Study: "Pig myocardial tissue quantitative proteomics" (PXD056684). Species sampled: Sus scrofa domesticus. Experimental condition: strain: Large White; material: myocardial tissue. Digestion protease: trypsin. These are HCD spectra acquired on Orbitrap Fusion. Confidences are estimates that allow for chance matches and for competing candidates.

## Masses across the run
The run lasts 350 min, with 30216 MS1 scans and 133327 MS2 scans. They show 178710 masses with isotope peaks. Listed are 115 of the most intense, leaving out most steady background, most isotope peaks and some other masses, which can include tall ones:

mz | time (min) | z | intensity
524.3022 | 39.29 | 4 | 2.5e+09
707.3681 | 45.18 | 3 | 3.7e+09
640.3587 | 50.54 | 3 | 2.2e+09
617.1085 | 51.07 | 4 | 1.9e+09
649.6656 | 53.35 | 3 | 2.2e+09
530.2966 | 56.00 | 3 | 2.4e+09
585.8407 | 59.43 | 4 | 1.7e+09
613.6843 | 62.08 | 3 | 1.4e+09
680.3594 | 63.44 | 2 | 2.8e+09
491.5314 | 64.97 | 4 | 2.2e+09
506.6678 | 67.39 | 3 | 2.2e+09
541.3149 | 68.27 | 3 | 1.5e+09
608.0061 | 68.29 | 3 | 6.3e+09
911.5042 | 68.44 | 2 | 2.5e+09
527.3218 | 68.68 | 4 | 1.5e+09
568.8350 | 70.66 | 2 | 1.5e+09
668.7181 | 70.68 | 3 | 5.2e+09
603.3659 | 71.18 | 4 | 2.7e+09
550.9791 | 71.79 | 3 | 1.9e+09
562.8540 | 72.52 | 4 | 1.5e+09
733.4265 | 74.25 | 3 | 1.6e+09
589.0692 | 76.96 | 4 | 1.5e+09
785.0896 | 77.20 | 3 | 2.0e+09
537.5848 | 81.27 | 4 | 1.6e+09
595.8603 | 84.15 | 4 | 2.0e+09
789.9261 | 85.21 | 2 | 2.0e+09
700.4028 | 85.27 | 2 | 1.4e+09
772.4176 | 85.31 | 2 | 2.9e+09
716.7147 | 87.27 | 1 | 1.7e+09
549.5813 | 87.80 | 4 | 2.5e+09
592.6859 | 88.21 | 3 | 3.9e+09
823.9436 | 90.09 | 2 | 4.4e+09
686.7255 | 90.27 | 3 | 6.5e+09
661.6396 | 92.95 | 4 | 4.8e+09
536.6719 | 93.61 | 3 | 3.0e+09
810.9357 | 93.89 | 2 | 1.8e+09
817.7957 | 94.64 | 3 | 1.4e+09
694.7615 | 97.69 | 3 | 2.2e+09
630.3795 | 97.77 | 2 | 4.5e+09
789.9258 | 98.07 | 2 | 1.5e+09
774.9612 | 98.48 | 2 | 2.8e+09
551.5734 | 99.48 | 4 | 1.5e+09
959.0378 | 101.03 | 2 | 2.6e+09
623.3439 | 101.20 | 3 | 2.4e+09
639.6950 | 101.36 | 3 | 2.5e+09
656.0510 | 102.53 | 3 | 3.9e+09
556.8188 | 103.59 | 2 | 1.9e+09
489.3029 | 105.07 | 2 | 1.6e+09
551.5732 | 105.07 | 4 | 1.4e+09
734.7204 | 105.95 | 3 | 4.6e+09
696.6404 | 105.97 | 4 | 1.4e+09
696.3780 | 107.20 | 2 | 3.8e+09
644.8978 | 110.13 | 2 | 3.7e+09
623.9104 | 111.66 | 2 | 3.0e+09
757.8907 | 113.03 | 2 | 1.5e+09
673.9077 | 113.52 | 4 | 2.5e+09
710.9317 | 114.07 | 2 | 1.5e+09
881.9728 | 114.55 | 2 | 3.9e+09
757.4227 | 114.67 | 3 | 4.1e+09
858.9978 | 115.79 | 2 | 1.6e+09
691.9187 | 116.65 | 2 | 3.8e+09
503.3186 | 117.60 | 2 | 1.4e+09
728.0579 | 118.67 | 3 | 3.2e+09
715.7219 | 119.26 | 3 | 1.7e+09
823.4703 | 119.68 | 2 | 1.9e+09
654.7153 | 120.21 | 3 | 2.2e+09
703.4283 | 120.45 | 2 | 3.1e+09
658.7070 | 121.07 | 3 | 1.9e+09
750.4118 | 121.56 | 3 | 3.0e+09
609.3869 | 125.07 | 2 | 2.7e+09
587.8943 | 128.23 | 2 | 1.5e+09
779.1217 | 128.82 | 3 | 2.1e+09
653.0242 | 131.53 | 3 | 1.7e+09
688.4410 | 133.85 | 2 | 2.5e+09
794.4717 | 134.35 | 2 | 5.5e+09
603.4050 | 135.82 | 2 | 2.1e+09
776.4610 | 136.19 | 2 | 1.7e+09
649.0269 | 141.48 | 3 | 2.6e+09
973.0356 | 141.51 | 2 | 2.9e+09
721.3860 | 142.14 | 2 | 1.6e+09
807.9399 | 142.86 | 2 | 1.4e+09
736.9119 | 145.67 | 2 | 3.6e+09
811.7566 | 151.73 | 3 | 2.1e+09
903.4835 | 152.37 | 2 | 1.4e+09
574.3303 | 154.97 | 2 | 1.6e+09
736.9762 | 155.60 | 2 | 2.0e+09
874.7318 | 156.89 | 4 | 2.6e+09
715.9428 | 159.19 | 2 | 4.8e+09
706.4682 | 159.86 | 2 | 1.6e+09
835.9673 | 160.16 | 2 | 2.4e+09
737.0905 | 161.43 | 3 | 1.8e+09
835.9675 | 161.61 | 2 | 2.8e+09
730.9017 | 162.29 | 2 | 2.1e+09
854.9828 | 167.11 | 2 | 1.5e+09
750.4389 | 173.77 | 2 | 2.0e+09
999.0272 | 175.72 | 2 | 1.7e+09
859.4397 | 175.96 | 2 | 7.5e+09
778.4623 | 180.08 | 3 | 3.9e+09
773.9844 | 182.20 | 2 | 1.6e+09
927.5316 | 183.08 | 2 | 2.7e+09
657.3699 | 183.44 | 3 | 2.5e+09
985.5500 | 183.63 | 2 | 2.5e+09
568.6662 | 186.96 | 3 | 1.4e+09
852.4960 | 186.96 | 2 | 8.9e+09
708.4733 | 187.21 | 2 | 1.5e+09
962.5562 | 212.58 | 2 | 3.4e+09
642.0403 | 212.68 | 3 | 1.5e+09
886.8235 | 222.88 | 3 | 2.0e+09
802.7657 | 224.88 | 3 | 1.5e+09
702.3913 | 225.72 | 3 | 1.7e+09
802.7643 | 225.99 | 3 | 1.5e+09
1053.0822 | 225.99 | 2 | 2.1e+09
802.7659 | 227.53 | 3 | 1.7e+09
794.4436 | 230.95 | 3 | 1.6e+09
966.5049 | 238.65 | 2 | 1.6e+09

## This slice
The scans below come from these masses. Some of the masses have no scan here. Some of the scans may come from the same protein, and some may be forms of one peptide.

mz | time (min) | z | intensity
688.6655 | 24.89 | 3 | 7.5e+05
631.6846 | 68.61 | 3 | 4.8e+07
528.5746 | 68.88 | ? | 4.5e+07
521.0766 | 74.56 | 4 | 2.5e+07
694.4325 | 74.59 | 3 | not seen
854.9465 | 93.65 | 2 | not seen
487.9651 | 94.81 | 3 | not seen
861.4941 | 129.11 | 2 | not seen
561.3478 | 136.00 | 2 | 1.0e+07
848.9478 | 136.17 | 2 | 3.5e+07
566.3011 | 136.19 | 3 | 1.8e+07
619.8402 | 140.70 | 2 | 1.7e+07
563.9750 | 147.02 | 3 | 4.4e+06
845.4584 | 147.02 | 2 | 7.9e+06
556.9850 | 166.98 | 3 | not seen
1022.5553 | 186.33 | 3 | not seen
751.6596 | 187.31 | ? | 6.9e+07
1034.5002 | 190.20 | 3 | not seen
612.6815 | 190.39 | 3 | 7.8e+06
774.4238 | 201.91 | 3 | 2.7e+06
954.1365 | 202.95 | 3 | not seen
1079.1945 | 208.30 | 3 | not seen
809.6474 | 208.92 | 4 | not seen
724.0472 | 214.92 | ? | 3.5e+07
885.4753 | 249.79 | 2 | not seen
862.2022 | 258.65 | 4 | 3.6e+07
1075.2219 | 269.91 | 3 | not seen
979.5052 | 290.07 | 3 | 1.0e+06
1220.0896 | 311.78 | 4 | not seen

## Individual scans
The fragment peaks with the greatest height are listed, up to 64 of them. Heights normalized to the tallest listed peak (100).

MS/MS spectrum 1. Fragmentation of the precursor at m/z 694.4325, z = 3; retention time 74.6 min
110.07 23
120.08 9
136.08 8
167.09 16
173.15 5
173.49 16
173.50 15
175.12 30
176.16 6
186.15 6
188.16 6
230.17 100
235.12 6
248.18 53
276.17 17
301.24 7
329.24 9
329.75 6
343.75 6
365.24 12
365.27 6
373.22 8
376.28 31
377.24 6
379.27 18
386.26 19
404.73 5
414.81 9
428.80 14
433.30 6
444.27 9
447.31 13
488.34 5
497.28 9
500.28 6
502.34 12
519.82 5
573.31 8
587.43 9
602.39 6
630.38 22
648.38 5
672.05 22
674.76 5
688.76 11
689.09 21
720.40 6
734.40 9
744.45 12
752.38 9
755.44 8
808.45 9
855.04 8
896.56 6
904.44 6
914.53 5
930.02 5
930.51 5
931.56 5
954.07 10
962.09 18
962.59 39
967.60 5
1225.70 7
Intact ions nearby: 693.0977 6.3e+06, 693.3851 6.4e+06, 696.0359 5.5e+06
Plausible peptides: {"[TMT6plex]-K[TMT6plex]VAVFFSNK[TMT6plex]PTR": "secure"}
From: Collagen alpha-3(VI) chain (A0A8D1GXN3)
Annotated peaks:
- y1, 175.12
- y2, 276.17
- y3, 373.22
- y6, 931.56
- y8, 1225.70
- b1, 587.43
- b2²⁺, 343.75
- b3²⁺, 379.27
- b4²⁺, 428.80
- b5²⁺, 502.34
- b9²⁺, 855.04
- y6-NH3, 914.53
- precursor-NH3³⁺, 688.76
- imm. F, 120.08
- intact tag, 230.17
- precursor-NH3³⁺ M+1, 689.09

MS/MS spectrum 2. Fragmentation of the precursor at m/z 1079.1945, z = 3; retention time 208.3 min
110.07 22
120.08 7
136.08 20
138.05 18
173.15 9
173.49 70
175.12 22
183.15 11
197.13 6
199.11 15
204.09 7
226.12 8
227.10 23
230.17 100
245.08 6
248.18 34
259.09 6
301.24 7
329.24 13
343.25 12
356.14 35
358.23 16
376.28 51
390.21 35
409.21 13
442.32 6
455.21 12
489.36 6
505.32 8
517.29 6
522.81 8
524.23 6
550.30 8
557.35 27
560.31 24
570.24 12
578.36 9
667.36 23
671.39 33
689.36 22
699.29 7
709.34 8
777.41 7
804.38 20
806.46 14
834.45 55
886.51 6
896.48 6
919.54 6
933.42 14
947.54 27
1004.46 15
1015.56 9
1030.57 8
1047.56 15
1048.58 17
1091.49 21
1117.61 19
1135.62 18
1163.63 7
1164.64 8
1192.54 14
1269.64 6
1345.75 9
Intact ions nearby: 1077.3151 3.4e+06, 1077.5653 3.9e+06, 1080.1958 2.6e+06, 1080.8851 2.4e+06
Plausible peptides: {"[TMT6plex]-VLDNYLTSPLPEEVDETSAEDEGISQR": "secure"}
From: Chloride intracellular channel protein (CLIC1, A0A0B8S0A2)
Annotated peaks:
- y1, 175.12
- y3, 390.21
- y5, 560.31
- y6, 689.36
- y7, 804.38
- y8, 933.42
- y9, 1004.46
- y10, 1091.49
- y11, 1192.54
- b1, 329.24
- b2, 442.32
- b3, 557.35
- b4, 671.39
- b5, 834.45
- b6, 947.54
- b7, 1048.58
- b8, 1135.62
- b10, 1345.75
- b7-H2O, 1030.57
- b8-H2O, 1117.61
- a1, 301.24
- a5, 806.46
- a6, 919.54
- internal PE-CO, 199.11
- internal PE, 227.10
- internal DE, 245.08
- internal EE, 259.09
- internal PEE, 356.14
- internal PEEV, 455.21
- internal PEEVD, 570.24
- internal PEEVDE, 699.29
- imm. Y, 136.08
- intact tag, 230.17

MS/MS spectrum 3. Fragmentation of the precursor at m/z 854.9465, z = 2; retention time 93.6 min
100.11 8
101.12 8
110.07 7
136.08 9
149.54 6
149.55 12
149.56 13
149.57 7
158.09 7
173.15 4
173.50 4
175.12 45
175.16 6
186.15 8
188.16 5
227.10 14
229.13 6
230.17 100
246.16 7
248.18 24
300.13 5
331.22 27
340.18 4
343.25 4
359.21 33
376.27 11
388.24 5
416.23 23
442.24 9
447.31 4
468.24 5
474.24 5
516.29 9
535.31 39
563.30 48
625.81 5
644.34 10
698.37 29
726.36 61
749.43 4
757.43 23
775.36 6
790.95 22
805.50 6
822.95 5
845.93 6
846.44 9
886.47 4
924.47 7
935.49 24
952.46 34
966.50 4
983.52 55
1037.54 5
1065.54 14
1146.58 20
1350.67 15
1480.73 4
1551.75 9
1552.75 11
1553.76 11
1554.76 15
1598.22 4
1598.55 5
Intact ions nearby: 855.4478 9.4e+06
Plausible peptides: {"[TMT6plex]-EGFYPEIQGNVAR": "secure"}
From: Complement factor H (CFH, A0A8D0X6H7)
Annotated peaks:
- y1, 175.12
- y2, 246.16
- y5, 516.29
- y6, 644.34
- y7, 757.43
- y8, 886.47
- y9, 983.52
- y10, 1146.58
- y12, 1350.67
- b1, 359.21
- b2, 416.23
- b3, 563.30
- b4, 726.36
- b6, 952.46
- b7, 1065.54
- y1-NH3, 158.09
- y2-NH3, 229.13
- y4-NH3, 442.24
- y9-NH3, 966.50
- a1, 331.22
- a2, 388.24
- a3, 535.31
- a4, 698.37
- a6, 924.47
- a7, 1037.54
- precursor-H2O²⁺, 845.93
- precursor-NH3²⁺, 846.44
- internal PE, 227.10
- internal QGN, 300.13
- internal PEI, 340.18
- internal PEIQ, 468.24
- imm. Y, 136.08
- intact tag, 230.17

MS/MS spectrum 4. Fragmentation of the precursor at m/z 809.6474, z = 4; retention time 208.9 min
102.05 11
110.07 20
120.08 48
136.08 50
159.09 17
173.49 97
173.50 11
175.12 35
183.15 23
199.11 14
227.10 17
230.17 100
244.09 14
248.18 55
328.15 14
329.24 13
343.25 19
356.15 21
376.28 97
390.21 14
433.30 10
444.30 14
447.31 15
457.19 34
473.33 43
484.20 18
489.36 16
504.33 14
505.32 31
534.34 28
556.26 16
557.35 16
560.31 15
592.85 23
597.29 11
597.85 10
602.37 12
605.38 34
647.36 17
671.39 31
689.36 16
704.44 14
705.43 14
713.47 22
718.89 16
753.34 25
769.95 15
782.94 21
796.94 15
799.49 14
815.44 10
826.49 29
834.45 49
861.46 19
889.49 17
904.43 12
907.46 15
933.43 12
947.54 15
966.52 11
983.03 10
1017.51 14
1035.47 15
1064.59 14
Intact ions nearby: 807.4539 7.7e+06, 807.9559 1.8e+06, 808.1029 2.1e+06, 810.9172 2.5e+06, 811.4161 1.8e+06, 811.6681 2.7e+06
The same neutral mass as scan 2, at another charge. Recurring here: scan 2's b4, b5, b6, y1, y3, y5, y6 and y8.
Plausible peptides: {"[TMT6plex]-VLDNYLTSPLPEEVDETSAEDEGISQR": "probable"}
From: Chloride intracellular channel protein (CLIC1, A0A0B8S0A2)
Annotated peaks:
- y1, 175.12
- y3, 390.21
- y5, 560.31
- y6, 689.36
- y8, 933.43
- b1, 329.24
- b3, 557.35
- b4, 671.39
- b5, 834.45
- b6, 947.54
- imm. E, 102.05
- imm. Y, 136.08
- intact tag, 230.17

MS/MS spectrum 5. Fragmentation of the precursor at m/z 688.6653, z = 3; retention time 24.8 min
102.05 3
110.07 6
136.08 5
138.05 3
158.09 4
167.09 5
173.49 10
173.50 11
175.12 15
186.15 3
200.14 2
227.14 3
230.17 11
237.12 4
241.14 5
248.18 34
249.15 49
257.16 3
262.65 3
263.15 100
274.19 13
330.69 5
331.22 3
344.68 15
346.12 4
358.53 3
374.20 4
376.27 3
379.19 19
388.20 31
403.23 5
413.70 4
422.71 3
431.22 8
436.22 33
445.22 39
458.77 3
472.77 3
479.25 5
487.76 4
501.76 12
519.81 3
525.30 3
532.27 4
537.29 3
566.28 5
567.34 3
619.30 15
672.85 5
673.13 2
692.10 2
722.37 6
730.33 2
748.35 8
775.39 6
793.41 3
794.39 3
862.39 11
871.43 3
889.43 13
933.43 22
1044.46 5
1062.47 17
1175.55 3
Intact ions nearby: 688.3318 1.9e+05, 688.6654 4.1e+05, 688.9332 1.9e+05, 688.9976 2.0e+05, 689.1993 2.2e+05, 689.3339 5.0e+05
Plausible peptides: {"[TMT6plex]-TH[Carbamidomethyl]YSNIEANESEEVR": "probable"}
From: Calpain small subunit 1 (CAPNS1, P04574)
Annotated peaks:
- y1, 175.12
- y2, 274.19
- y3, 403.23
- y4, 532.27
- y5, 619.30
- y6, 748.35
- y7, 862.39
- y8, 933.43
- y9, 1062.47
- y10, 1175.55
- b1, 331.22
- b2, 525.30
- b2²⁺, 263.15
- b3²⁺, 344.68
- b4, 775.39
- b4²⁺, 388.20
- b5, 889.43
- b5²⁺, 445.22
- b6²⁺, 501.76
- b7²⁺, 566.28
- y1-NH3, 158.09
- y2-NH3, 257.16
- y6-H2O, 730.33
- y9-H2O, 1044.46
- b4-H2O²⁺, 379.19
- b5-H2O, 871.43
- b5-H2O²⁺, 436.22
- internal ESE, 346.12
- imm. E, 102.05
- imm. H, 110.07
- imm. Y, 136.08
- intact tag, 230.17

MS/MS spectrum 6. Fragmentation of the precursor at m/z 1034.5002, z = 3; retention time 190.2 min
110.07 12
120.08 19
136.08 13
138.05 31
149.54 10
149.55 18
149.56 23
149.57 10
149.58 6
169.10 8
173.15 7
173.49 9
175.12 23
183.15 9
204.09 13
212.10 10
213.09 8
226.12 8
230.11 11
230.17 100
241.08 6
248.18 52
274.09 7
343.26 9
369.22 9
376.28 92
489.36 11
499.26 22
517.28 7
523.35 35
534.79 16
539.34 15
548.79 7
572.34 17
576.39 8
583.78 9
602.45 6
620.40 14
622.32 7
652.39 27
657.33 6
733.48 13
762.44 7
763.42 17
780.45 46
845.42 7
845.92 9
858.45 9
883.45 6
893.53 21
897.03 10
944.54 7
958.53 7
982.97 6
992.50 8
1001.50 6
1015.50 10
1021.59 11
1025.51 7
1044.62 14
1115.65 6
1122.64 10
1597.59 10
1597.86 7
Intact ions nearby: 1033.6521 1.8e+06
Plausible peptides: no reliable match

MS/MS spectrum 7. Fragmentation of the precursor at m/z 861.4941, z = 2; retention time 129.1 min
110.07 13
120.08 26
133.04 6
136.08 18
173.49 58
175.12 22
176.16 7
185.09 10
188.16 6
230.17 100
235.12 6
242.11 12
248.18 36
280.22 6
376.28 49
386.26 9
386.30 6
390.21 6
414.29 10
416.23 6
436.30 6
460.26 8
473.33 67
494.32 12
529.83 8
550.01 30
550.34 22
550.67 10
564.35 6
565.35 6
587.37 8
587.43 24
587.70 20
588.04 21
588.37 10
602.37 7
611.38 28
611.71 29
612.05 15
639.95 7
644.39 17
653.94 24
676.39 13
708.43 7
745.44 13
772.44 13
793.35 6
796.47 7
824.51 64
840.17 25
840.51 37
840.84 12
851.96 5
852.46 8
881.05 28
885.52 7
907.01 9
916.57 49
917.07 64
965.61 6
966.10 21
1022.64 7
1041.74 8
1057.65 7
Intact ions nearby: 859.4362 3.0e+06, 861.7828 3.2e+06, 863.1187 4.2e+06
Plausible peptides: unidentified

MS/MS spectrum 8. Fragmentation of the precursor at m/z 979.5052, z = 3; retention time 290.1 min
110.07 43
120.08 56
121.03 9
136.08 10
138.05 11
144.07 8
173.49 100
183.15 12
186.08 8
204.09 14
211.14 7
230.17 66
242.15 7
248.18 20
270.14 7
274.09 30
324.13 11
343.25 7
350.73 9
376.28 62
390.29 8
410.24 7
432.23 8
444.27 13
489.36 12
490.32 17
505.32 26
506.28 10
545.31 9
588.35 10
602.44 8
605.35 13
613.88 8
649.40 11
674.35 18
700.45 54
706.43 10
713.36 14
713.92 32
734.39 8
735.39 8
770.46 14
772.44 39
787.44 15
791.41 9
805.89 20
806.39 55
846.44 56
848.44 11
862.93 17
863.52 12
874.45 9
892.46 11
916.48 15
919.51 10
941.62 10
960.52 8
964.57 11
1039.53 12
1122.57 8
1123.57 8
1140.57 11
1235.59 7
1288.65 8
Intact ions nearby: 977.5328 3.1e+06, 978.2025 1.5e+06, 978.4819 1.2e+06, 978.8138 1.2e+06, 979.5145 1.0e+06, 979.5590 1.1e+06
Plausible peptides: {"[TMT6plex]-SDIEIEN[Deamidated]GFFSENIFTYPLNK[TMT6plex]": "probable"}
From: Complement factor H (CFH, A0A8D0X6H7)
Annotated peaks:
- y1, 376.28
- y2, 490.32
- y4, 700.45
- y4²⁺, 350.73
- y5, 863.52
- y6, 964.57
- b2, 432.23
- b3, 545.31
- b4, 674.35
- b5, 787.44
- b6, 916.48
- b9, 1235.59
- y17-NH3²⁺, 1123.57
- imm. F, 120.08
- imm. Y, 136.08
- intact tag, 230.17

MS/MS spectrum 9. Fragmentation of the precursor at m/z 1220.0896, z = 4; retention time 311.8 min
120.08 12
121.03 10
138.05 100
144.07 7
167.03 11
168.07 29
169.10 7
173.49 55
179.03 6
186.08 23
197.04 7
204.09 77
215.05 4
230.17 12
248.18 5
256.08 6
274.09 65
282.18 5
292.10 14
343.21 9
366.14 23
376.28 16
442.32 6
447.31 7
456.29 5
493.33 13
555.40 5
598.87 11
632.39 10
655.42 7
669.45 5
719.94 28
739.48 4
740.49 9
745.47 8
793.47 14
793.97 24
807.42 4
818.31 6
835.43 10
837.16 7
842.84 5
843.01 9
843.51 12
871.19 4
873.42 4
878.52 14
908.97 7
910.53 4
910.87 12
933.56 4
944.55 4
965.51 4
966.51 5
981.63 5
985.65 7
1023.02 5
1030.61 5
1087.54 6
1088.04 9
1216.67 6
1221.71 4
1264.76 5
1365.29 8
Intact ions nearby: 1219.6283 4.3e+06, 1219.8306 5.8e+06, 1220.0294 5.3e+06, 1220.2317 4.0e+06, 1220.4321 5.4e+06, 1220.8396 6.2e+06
Plausible peptides: {"[TMT6plex]-VLINALQINNTAVGHALVLPAR plus an N-glycan near 2351 Da; its composition is open": "probable"}
From: Collagen alpha-3(VI) chain (A0A8D1GXN3)
Annotated peaks:
- y3, 343.21
- y4, 456.29
- y7, 739.48
- y9, 933.56
- b2, 442.32
- b3, 555.40
- b4, 669.45
- b5, 740.49
- b7, 981.63
- HexNAc fragment, 138.05
- HexNAc fragment, 144.07
- HexNAc-2H2O, 168.07
- HexNAc-H2O, 186.08
- HexNAc, 204.09
- HexHexNAc, 366.14
- Y0³⁺, 842.84
- Y1³⁺, 910.53
- Y1²⁺, 1365.29
- internal PA, 169.10
- internal LPA, 282.18
- intact tag, 230.17
- Y1³⁺ M+1, 910.87

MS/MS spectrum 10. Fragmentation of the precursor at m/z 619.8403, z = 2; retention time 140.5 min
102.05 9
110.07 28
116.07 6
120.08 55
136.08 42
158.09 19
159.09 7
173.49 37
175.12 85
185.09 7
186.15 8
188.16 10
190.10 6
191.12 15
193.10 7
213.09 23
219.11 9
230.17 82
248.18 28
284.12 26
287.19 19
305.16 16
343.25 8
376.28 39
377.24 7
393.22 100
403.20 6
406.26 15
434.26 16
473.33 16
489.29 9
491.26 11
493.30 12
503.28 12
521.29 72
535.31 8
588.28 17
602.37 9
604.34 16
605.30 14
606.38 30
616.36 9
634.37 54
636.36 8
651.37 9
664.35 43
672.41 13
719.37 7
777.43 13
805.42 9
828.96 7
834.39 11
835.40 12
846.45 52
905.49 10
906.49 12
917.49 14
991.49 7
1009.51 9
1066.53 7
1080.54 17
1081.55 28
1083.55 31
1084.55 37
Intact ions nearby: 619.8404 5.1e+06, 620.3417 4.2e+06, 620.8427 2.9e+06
Plausible peptides: {"[TMT6plex]-GFSIPDAFR": "secure"}
From: Chloride intracellular channel protein (CLIC1, A0A0B8S0A2)
Annotated peaks:
- y1, 175.12
- y3, 393.22
- y5, 605.30
- y7, 805.42
- b1, 287.19
- b2, 434.26
- b3, 521.29
- b4, 634.37
- b6, 846.45
- b7, 917.49
- y1-NH3, 158.09
- y2-NH3, 305.16
- y5-NH3, 588.28
- b3-H2O, 503.28
- b4-H2O, 616.36
- a2, 406.26
- a3, 493.30
- a4, 606.38
- internal PD-CO, 185.09
- internal AF-CO, 191.12
- internal PD, 213.09
- internal AF, 219.11
- internal PDA, 284.12
- imm. F, 120.08
- intact tag, 230.17

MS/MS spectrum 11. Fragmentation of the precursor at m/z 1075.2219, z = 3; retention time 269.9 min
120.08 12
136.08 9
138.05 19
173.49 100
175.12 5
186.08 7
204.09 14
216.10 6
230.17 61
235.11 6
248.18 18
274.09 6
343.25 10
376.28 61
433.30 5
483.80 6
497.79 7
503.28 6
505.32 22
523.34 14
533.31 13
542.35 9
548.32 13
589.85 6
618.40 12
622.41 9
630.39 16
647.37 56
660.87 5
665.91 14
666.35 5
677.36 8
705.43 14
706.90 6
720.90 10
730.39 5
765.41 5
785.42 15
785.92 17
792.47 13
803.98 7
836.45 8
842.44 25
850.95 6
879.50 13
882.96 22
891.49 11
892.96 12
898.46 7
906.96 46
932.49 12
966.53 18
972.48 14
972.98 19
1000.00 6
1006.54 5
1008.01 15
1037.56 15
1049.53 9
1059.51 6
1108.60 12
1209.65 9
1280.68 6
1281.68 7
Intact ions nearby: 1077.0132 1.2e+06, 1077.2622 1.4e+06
Plausible peptides: no confident match

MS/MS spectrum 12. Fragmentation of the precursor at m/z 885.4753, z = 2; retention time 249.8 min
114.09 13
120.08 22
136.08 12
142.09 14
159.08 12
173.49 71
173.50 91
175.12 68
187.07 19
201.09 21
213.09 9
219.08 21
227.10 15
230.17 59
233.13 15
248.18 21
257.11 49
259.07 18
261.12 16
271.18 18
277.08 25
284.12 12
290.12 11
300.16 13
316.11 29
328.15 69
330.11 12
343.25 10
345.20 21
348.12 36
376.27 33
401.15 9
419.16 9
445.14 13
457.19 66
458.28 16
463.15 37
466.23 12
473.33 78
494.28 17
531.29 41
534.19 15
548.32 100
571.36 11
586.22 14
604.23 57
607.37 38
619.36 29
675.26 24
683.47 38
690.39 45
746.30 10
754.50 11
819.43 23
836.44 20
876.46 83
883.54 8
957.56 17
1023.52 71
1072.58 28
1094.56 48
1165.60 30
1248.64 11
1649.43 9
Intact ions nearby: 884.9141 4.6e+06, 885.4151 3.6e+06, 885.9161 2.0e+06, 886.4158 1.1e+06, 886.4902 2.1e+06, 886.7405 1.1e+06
Plausible peptides: {"[TMT6plex]-DLLFTDAC[Carbamidomethyl]LGFLR": "secure"}
From: Inhibitor of carbonic anhydrase (INHCA, Q29545)
Annotated peaks:
- y1, 175.12
- y7, 836.44
- b1, 345.20
- b2, 458.28
- b3, 571.36
- y2-NH3, 271.18
- imm. F, 120.08
- intact tag, 230.17

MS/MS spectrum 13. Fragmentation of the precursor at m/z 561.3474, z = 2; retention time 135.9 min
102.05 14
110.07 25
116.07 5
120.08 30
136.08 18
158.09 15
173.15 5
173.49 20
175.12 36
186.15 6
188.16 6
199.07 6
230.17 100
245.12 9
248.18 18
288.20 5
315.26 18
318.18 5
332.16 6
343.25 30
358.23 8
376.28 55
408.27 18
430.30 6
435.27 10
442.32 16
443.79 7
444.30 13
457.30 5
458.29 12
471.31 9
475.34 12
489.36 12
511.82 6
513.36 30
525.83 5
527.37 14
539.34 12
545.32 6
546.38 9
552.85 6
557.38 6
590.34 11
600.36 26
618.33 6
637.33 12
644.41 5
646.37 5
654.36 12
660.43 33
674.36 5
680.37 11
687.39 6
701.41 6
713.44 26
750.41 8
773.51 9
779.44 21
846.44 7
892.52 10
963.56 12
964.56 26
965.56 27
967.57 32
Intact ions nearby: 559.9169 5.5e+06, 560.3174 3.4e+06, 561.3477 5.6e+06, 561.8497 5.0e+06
Plausible peptides: {"[TMT6plex]-LVAFLSSR": "secure"}
From: Collagen alpha-3(VI) chain (A0A8D1GXN3)
Annotated peaks:
- y1, 175.12
- y6, 680.37
- y7, 779.44
- b1, 343.25
- b2, 442.32
- b3, 513.36
- b4, 660.43
- b5, 773.51
- y1-NH3, 158.09
- y2-NH3, 245.12
- y3-NH3, 332.16
- a1, 315.26
- internal VAF, 318.18
- imm. F, 120.08
- intact tag, 230.17

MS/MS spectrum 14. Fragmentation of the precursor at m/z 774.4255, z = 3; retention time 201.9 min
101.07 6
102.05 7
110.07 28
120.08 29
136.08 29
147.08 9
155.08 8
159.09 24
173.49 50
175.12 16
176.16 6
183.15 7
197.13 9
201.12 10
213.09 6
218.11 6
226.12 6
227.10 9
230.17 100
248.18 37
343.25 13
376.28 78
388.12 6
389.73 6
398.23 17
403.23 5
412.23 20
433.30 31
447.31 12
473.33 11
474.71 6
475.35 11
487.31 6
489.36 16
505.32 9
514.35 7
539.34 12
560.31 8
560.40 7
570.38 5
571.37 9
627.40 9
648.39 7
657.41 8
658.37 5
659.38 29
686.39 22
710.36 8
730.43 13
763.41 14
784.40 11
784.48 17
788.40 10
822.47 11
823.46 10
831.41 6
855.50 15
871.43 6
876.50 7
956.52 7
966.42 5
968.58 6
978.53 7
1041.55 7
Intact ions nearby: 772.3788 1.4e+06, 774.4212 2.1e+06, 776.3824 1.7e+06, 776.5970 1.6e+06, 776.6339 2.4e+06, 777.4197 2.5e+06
Plausible peptides: {"[TMT6plex]-C[Carbamidomethyl]GLVPVLAENYLSQDGK[TMT6plex]": "secure"}
From: Inhibitor of carbonic anhydrase (INHCA, Q29545)
Annotated peaks:
- y1, 376.28
- y2, 433.30
- y5, 763.41
- y6, 876.50
- b3, 560.31
- b4, 659.38
- b6, 855.50
- b7, 968.58
- y4-H2O, 658.37
- imm. Q, 101.07
- imm. E, 102.05
- imm. Y, 136.08
- intact tag, 230.17

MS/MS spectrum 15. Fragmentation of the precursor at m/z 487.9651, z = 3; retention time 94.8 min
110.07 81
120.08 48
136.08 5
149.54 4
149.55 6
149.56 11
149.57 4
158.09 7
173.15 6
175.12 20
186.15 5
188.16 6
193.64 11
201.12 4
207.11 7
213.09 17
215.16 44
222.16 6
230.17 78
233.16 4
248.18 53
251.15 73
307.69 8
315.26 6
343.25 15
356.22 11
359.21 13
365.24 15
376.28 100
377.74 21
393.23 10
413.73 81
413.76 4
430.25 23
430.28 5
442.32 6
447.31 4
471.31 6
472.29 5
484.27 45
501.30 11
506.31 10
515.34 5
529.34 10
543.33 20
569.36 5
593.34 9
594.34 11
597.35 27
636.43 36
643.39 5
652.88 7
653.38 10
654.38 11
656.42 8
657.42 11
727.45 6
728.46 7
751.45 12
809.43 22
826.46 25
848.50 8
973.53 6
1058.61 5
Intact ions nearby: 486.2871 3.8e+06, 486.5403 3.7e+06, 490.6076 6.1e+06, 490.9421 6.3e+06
Plausible peptides: {"[TMT6plex]-RDLPDFLK[TMT6plex]": "secure"}
From: Collagen alpha-3(VI) chain (A0A8D1GXN3)
Annotated peaks:
- y1, 376.28
- y3, 636.43
- y4, 751.45
- y5, 848.50
- b1²⁺, 193.64
- b2, 501.30
- b2²⁺, 251.15
- b3²⁺, 307.69
- b4²⁺, 356.22
- b5, 826.46
- b5²⁺, 413.73
- b6, 973.53
- y6-H2O²⁺, 472.29
- y7-H2O, 1058.61
- b2-NH3, 484.27
- b3-NH3, 597.35
- b5-NH3, 809.43
- internal PD, 213.09
- imm. F, 120.08
- intact tag, 230.17

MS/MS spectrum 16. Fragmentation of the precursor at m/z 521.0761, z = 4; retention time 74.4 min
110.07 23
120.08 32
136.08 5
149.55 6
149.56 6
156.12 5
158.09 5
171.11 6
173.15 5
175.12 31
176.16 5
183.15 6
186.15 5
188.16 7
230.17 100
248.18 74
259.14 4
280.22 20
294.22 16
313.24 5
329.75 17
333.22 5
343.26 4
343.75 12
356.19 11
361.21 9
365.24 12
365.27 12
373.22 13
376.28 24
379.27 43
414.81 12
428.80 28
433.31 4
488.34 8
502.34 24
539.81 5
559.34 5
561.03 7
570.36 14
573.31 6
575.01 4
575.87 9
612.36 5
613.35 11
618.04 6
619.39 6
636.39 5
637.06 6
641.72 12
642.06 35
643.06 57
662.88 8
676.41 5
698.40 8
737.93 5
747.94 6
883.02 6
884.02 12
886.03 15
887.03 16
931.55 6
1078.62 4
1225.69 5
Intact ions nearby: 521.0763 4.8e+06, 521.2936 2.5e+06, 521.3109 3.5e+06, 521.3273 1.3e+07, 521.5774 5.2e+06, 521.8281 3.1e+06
Same neutral mass as scan 1, at another charge and at about the same time. Recurring here: scan 1's b2²⁺, b3²⁺, b4²⁺, b5²⁺, y1, y3, y6 and y8.
Plausible peptides: {"[TMT6plex]-K[TMT6plex]VAVFFSNK[TMT6plex]PTR": "secure"}
From: Collagen alpha-3(VI) chain (A0A8D1GXN3)
Annotated peaks:
- y1, 175.12
- y3, 373.22
- y6, 931.55
- y7, 1078.62
- y7²⁺, 539.81
- y8, 1225.69
- y8²⁺, 613.35
- y9²⁺, 662.88
- y10²⁺, 698.40
- y11²⁺, 747.94
- b1²⁺, 294.22
- b2²⁺, 343.75
- b3²⁺, 379.27
- b4²⁺, 428.80
- b5²⁺, 502.34
- b6²⁺, 575.87
- b7²⁺, 619.39
- b8²⁺, 676.41
- b9³⁺, 570.36
- y1-NH3, 158.09
- y2-NH3, 259.14
- y3-NH3, 356.19
- internal SNK[TMT6plex], 559.34
- imm. F, 120.08
- intact tag, 230.17

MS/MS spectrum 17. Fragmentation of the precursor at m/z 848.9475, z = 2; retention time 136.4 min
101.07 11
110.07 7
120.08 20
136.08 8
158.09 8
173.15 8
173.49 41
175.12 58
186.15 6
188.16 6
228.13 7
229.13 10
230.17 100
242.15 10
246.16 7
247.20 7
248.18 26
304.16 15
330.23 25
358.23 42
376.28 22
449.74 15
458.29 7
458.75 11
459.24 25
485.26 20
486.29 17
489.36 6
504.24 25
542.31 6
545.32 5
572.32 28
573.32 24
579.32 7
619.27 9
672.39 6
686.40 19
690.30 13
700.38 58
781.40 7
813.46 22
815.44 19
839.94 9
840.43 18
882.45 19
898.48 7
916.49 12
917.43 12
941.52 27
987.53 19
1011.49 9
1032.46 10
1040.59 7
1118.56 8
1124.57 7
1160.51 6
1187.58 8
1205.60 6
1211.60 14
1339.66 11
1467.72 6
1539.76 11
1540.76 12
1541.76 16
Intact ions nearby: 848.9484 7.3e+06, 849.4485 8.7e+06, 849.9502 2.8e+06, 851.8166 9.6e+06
Plausible peptides: {"[TMT6plex]-QQSLETAMSFVAR": "secure"}
From: Collagen alpha-3(VI) chain (A0A8D1GXN3)
Annotated peaks:
- y1, 175.12
- y2, 246.16
- y5, 579.32
- y7, 781.40
- y8, 882.45
- y9, 1011.49
- y10, 1124.57
- y11, 1211.60
- y12, 1339.66
- b1, 358.23
- b2, 486.29
- b3, 573.32
- b4, 686.40
- b5, 815.44
- b6, 916.49
- b7, 987.53
- b8, 1118.56
- b9, 1205.60
- y1-NH3, 158.09
- y2-NH3, 229.13
- b6-H2O, 898.48
- b9-H2O, 1187.58
- a1, 330.23
- a2, 458.29
- a3, 545.32
- precursor-H2O²⁺, 839.94
- precursor-NH3²⁺, 840.43
- imm. Q, 101.07
- imm. F, 120.08
- intact tag, 230.17

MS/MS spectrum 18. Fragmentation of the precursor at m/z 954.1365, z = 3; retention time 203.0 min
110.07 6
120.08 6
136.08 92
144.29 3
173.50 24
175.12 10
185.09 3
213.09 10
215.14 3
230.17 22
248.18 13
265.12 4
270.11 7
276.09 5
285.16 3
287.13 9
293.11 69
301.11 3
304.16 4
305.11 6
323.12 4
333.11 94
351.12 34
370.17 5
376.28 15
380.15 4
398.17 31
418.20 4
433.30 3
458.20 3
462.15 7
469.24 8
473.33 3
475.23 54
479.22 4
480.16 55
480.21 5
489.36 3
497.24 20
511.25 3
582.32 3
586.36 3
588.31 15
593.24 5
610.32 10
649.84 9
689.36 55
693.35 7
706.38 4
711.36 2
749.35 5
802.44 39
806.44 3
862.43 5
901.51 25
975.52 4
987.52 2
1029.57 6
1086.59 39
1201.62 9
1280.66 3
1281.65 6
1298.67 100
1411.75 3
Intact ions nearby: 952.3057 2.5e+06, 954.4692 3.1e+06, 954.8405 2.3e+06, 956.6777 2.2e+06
Plausible peptides: {"[TMT6plex]-SSTEDLLFSDDTEC[Carbamidomethyl]LANLQDK[TMT6plex] selected as M+1": "uncertain"}
From: Inhibitor of carbonic anhydrase (INHCA, Q29545), if the peptide is right
Annotated peaks:
- y1, 376.28
- b5, 749.35
- b6, 862.43
- b7, 975.52
- imm. F, 120.08
- intact tag, 230.17

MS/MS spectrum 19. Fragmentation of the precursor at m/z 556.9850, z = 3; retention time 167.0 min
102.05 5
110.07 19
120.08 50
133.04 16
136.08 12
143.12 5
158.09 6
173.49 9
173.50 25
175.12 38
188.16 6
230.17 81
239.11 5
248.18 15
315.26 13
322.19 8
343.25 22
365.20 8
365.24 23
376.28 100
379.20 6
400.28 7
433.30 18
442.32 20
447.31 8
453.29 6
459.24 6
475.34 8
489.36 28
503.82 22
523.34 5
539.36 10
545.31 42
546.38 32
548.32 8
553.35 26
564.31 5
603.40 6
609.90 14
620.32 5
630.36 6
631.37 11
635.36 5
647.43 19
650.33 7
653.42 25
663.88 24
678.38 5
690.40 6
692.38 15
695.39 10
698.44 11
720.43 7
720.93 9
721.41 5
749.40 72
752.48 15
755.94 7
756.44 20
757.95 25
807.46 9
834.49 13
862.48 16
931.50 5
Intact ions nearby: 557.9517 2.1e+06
Plausible peptides: {"[TMT6plex]-LSDFGLC[Carbamidomethyl]TGLK[TMT6plex]": "secure"}
From: non-specific serine/threonine protein kinase (STK38, A0A0B8RS83)
Annotated peaks:
- y1, 376.28
- y2, 489.36
- y3, 546.38
- y4, 647.43
- y5, 807.46
- b1, 343.25
- b3, 545.31
- b4, 692.38
- b5, 749.40
- b6, 862.48
- a1, 315.26
- a5, 721.41
- a6, 834.49
- imm. F, 120.08
- imm. C(cam), 133.04
- intact tag, 230.17

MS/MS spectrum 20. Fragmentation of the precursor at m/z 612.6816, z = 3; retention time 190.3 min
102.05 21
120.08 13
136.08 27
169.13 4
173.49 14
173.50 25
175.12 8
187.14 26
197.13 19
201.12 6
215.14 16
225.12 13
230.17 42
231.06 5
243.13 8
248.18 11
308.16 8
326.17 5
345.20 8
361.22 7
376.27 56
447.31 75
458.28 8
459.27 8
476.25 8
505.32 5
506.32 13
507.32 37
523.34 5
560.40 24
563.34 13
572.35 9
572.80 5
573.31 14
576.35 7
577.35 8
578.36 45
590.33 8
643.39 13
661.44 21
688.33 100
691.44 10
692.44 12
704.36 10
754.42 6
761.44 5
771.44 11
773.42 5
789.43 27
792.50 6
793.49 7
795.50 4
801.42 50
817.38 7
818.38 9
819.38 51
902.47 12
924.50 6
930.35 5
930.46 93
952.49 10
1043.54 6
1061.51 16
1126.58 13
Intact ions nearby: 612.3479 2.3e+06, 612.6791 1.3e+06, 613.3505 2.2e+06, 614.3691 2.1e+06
Plausible peptides: {"[TMT6plex]-YLGPEYLQAIANVR": "probable"}
From: Inhibitor of carbonic anhydrase (INHCA, Q29545)
Annotated peaks:
- y1, 175.12
- y4, 459.27
- y5, 572.35
- y6, 643.39
- y7, 771.44
- b2, 506.32
- b3, 563.34
- b5, 789.43
- b6, 952.49
- y7-NH3, 754.42
- a5, 761.44
- a6, 924.50
- imm. E, 102.05
- imm. Y, 136.08
- intact tag, 230.17

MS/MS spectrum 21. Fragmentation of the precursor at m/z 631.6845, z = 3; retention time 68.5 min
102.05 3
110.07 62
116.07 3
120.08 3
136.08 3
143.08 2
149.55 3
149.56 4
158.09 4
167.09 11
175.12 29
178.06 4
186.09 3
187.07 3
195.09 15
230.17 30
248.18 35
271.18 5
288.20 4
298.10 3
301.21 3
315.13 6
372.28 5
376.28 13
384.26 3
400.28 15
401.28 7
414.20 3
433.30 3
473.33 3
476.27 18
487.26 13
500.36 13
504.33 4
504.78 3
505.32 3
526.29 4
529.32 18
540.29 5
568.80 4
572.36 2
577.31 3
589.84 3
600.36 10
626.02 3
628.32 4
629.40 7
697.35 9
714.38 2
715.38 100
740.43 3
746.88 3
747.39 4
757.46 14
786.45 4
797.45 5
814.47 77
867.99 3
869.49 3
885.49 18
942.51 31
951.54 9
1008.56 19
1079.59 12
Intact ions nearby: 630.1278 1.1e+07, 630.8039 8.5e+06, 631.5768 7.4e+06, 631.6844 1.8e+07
Plausible peptides: {"[TMT6plex]-VEAD[Carbamidomethyl]IAGHGQEVLIR": "favoured"}
From: Myoglobin (MB, P68082, Equus caballus), a common contaminant, if the peptide is right
Annotated peaks:
- y1, 175.12
- y2, 288.20
- y3, 401.28
- y4, 500.36
- y5, 629.40
- y6, 757.46
- y7, 814.47
- y8, 951.54
- y8²⁺, 476.27
- y9, 1008.56
- y9²⁺, 504.78
- y10, 1079.59
- b3, 529.32
- b6, 885.49
- b7, 942.51
- b9²⁺, 568.80
- b11²⁺, 697.35
- b12²⁺, 746.88
- y1-NH3, 158.09
- y2-NH3, 271.18
- y3-NH3, 384.26
- y6-NH3, 740.43
- y7-NH3, 797.45
- precursor-NH3³⁺, 626.02
- internal GH-CO, 167.09
- internal GQ, 186.09
- internal GH, 195.09
- internal GQE, 315.13
- internal D[Carbamidomethyl]IAG, 414.20
- imm. E, 102.05
- imm. H, 110.07
- intact tag, 230.17
- b12²⁺ M+1, 747.39

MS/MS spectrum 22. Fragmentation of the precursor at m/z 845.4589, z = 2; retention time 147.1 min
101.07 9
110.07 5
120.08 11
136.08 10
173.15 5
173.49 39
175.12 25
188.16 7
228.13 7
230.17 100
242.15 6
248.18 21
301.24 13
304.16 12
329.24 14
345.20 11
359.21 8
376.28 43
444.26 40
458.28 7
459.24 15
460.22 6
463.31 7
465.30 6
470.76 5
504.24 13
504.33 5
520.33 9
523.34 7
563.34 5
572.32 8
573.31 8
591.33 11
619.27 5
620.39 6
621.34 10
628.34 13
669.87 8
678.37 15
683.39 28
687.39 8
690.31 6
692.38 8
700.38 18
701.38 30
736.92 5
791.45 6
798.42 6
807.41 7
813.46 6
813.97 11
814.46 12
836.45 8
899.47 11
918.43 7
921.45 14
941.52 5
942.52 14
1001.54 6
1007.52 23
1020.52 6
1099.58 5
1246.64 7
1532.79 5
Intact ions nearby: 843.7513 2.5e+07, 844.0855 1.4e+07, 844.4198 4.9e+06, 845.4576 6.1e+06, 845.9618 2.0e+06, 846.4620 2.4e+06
Plausible peptides: {"[TMT6plex]-VDFSLTDYGSK[TMT6plex]": "secure"}
From: Collagen alpha-3(VI) chain (A0A8D1GXN3)
Annotated peaks:
- y1, 376.28
- y2, 463.31
- y3, 520.33
- y4, 683.39
- y5, 798.42
- y6, 899.47
- y8, 1099.58
- y9, 1246.64
- b1, 329.24
- b2, 444.26
- b3, 591.33
- b4, 678.37
- b5, 791.45
- b7, 1007.52
- a1, 301.24
- a3, 563.34
- precursor-H2O²⁺, 836.45
- imm. F, 120.08
- imm. Y, 136.08
- intact tag, 230.17

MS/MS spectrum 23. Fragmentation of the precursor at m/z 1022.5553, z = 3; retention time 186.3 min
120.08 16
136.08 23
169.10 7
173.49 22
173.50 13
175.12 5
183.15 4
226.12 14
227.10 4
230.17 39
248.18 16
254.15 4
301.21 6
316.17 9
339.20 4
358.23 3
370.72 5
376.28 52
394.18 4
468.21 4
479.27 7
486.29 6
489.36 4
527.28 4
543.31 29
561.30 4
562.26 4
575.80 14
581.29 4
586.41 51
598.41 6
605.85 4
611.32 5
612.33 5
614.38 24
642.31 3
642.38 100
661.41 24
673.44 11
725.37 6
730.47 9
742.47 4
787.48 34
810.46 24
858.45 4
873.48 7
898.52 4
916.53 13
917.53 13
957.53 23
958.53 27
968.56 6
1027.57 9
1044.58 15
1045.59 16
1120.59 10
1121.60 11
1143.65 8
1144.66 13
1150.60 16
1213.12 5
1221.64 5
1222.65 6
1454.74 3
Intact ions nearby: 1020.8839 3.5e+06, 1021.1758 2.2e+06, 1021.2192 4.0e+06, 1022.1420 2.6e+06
Plausible peptides: {"[TMT6plex]-ALGSAIDYTVENVFESAPNPRDLK[TMT6plex] selected as M+1": "uncertain"}
From: Collagen alpha-3(VI) chain (A0A8D1GXN3), if the peptide is right
Annotated peaks:
- y1, 376.28
- y2, 489.36
- y6²⁺, 486.29
- y13²⁺, 858.45
- b1, 301.21
- b6, 742.47
- b9, 1121.60
- imm. F, 120.08
- imm. Y, 136.08
- intact tag, 230.17

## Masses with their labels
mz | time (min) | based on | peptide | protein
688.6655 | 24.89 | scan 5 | [TMT6plex]-TH[Carbamidomethyl]YSNIEANESEEVR | CAPNS1
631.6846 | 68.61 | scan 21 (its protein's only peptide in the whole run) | [TMT6plex]-VEAD[Carbamidomethyl]IAGHGQEVLIR (uncertain) | MB of Equus caballus, a contaminant, if the peptide is right (rests on one peptide)
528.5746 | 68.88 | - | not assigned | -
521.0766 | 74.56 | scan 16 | [TMT6plex]-K[TMT6plex]VAVFFSNK[TMT6plex]PTR | Collagen alpha-3(VI) chain (A0A8D1GXN3)
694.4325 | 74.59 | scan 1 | [TMT6plex]-K[TMT6plex]VAVFFSNK[TMT6plex]PTR | Collagen alpha-3(VI) chain (A0A8D1GXN3)
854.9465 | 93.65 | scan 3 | [TMT6plex]-EGFYPEIQGNVAR | CFH
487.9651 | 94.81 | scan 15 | [TMT6plex]-RDLPDFLK[TMT6plex] | Collagen alpha-3(VI) chain (A0A8D1GXN3)
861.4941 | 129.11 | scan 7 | not assigned | -
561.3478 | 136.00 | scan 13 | [TMT6plex]-LVAFLSSR | Collagen alpha-3(VI) chain (A0A8D1GXN3)
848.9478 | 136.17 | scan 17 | [TMT6plex]-QQSLETAMSFVAR | Collagen alpha-3(VI) chain (A0A8D1GXN3)
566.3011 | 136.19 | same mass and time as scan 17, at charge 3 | [TMT6plex]-QQSLETAMSFVAR | Collagen alpha-3(VI) chain (A0A8D1GXN3)
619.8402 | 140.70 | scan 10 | [TMT6plex]-GFSIPDAFR | CLIC1
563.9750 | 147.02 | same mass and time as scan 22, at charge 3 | [TMT6plex]-VDFSLTDYGSK[TMT6plex] | Collagen alpha-3(VI) chain (A0A8D1GXN3)
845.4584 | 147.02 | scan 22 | [TMT6plex]-VDFSLTDYGSK[TMT6plex] | Collagen alpha-3(VI) chain (A0A8D1GXN3)
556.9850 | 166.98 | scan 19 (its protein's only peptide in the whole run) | [TMT6plex]-LSDFGLC[Carbamidomethyl]TGLK[TMT6plex] | STK38 (rests on one peptide)
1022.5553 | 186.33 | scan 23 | [TMT6plex]-ALGSAIDYTVENVFESAPNPRDLK[TMT6plex] selected as M+1 (uncertain) | Collagen alpha-3(VI) chain (A0A8D1GXN3), if the peptide is right
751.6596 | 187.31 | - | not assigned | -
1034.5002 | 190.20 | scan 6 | not assigned | -
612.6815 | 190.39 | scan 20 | [TMT6plex]-YLGPEYLQAIANVR | INHCA
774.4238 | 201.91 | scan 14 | [TMT6plex]-C[Carbamidomethyl]GLVPVLAENYLSQDGK[TMT6plex] | INHCA
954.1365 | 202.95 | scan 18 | [TMT6plex]-SSTEDLLFSDDTEC[Carbamidomethyl]LANLQDK[TMT6plex] selected as M+1 (only a guess) | INHCA, if the peptide is right
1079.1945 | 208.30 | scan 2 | [TMT6plex]-VLDNYLTSPLPEEVDETSAEDEGISQR | CLIC1
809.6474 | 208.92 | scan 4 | [TMT6plex]-VLDNYLTSPLPEEVDETSAEDEGISQR | CLIC1
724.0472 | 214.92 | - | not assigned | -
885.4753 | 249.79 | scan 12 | [TMT6plex]-DLLFTDAC[Carbamidomethyl]LGFLR | INHCA
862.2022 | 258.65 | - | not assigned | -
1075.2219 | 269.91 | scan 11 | not assigned | -
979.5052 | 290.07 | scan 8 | [TMT6plex]-SDIEIEN[Deamidated]GFFSENIFTYPLNK[TMT6plex] | CFH
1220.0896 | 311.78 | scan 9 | [TMT6plex]-VLINALQINNTAVGHALVLPAR plus an N-glycan near 2351 Da; its composition is open | Collagen alpha-3(VI) chain (A0A8D1GXN3)

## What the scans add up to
- Scans 1, 9, 13, 15, 16, 17 and 22: 6 peptides of Collagen alpha-3(VI) chain (A0A8D1GXN3). These scans cover residues 1986-1998, 2012-2023, 2052-2081, 2187-2197 and 2200-2207 of its 2697 residues. Scan 23 may belong here too.
- Scans 2, 4 and 10: 2 peptides of Chloride intracellular channel protein (CLIC1, A0A0B8S0A2). These scans cover residues 139-165 and 196-204 of its 241 residues.
- Scans 3 and 8: 2 peptides of Complement factor H (CFH, A0A8D0X6H7). These scans cover residues 296-308 and 449-469 of its 1485 residues.
- Scans 12, 14 and 20: 3 peptides of Inhibitor of carbonic anhydrase (INHCA, Q29545). These scans cover residues 311-323, 417-433 and 675-688 of its 704 residues. Scan 18 may belong here too.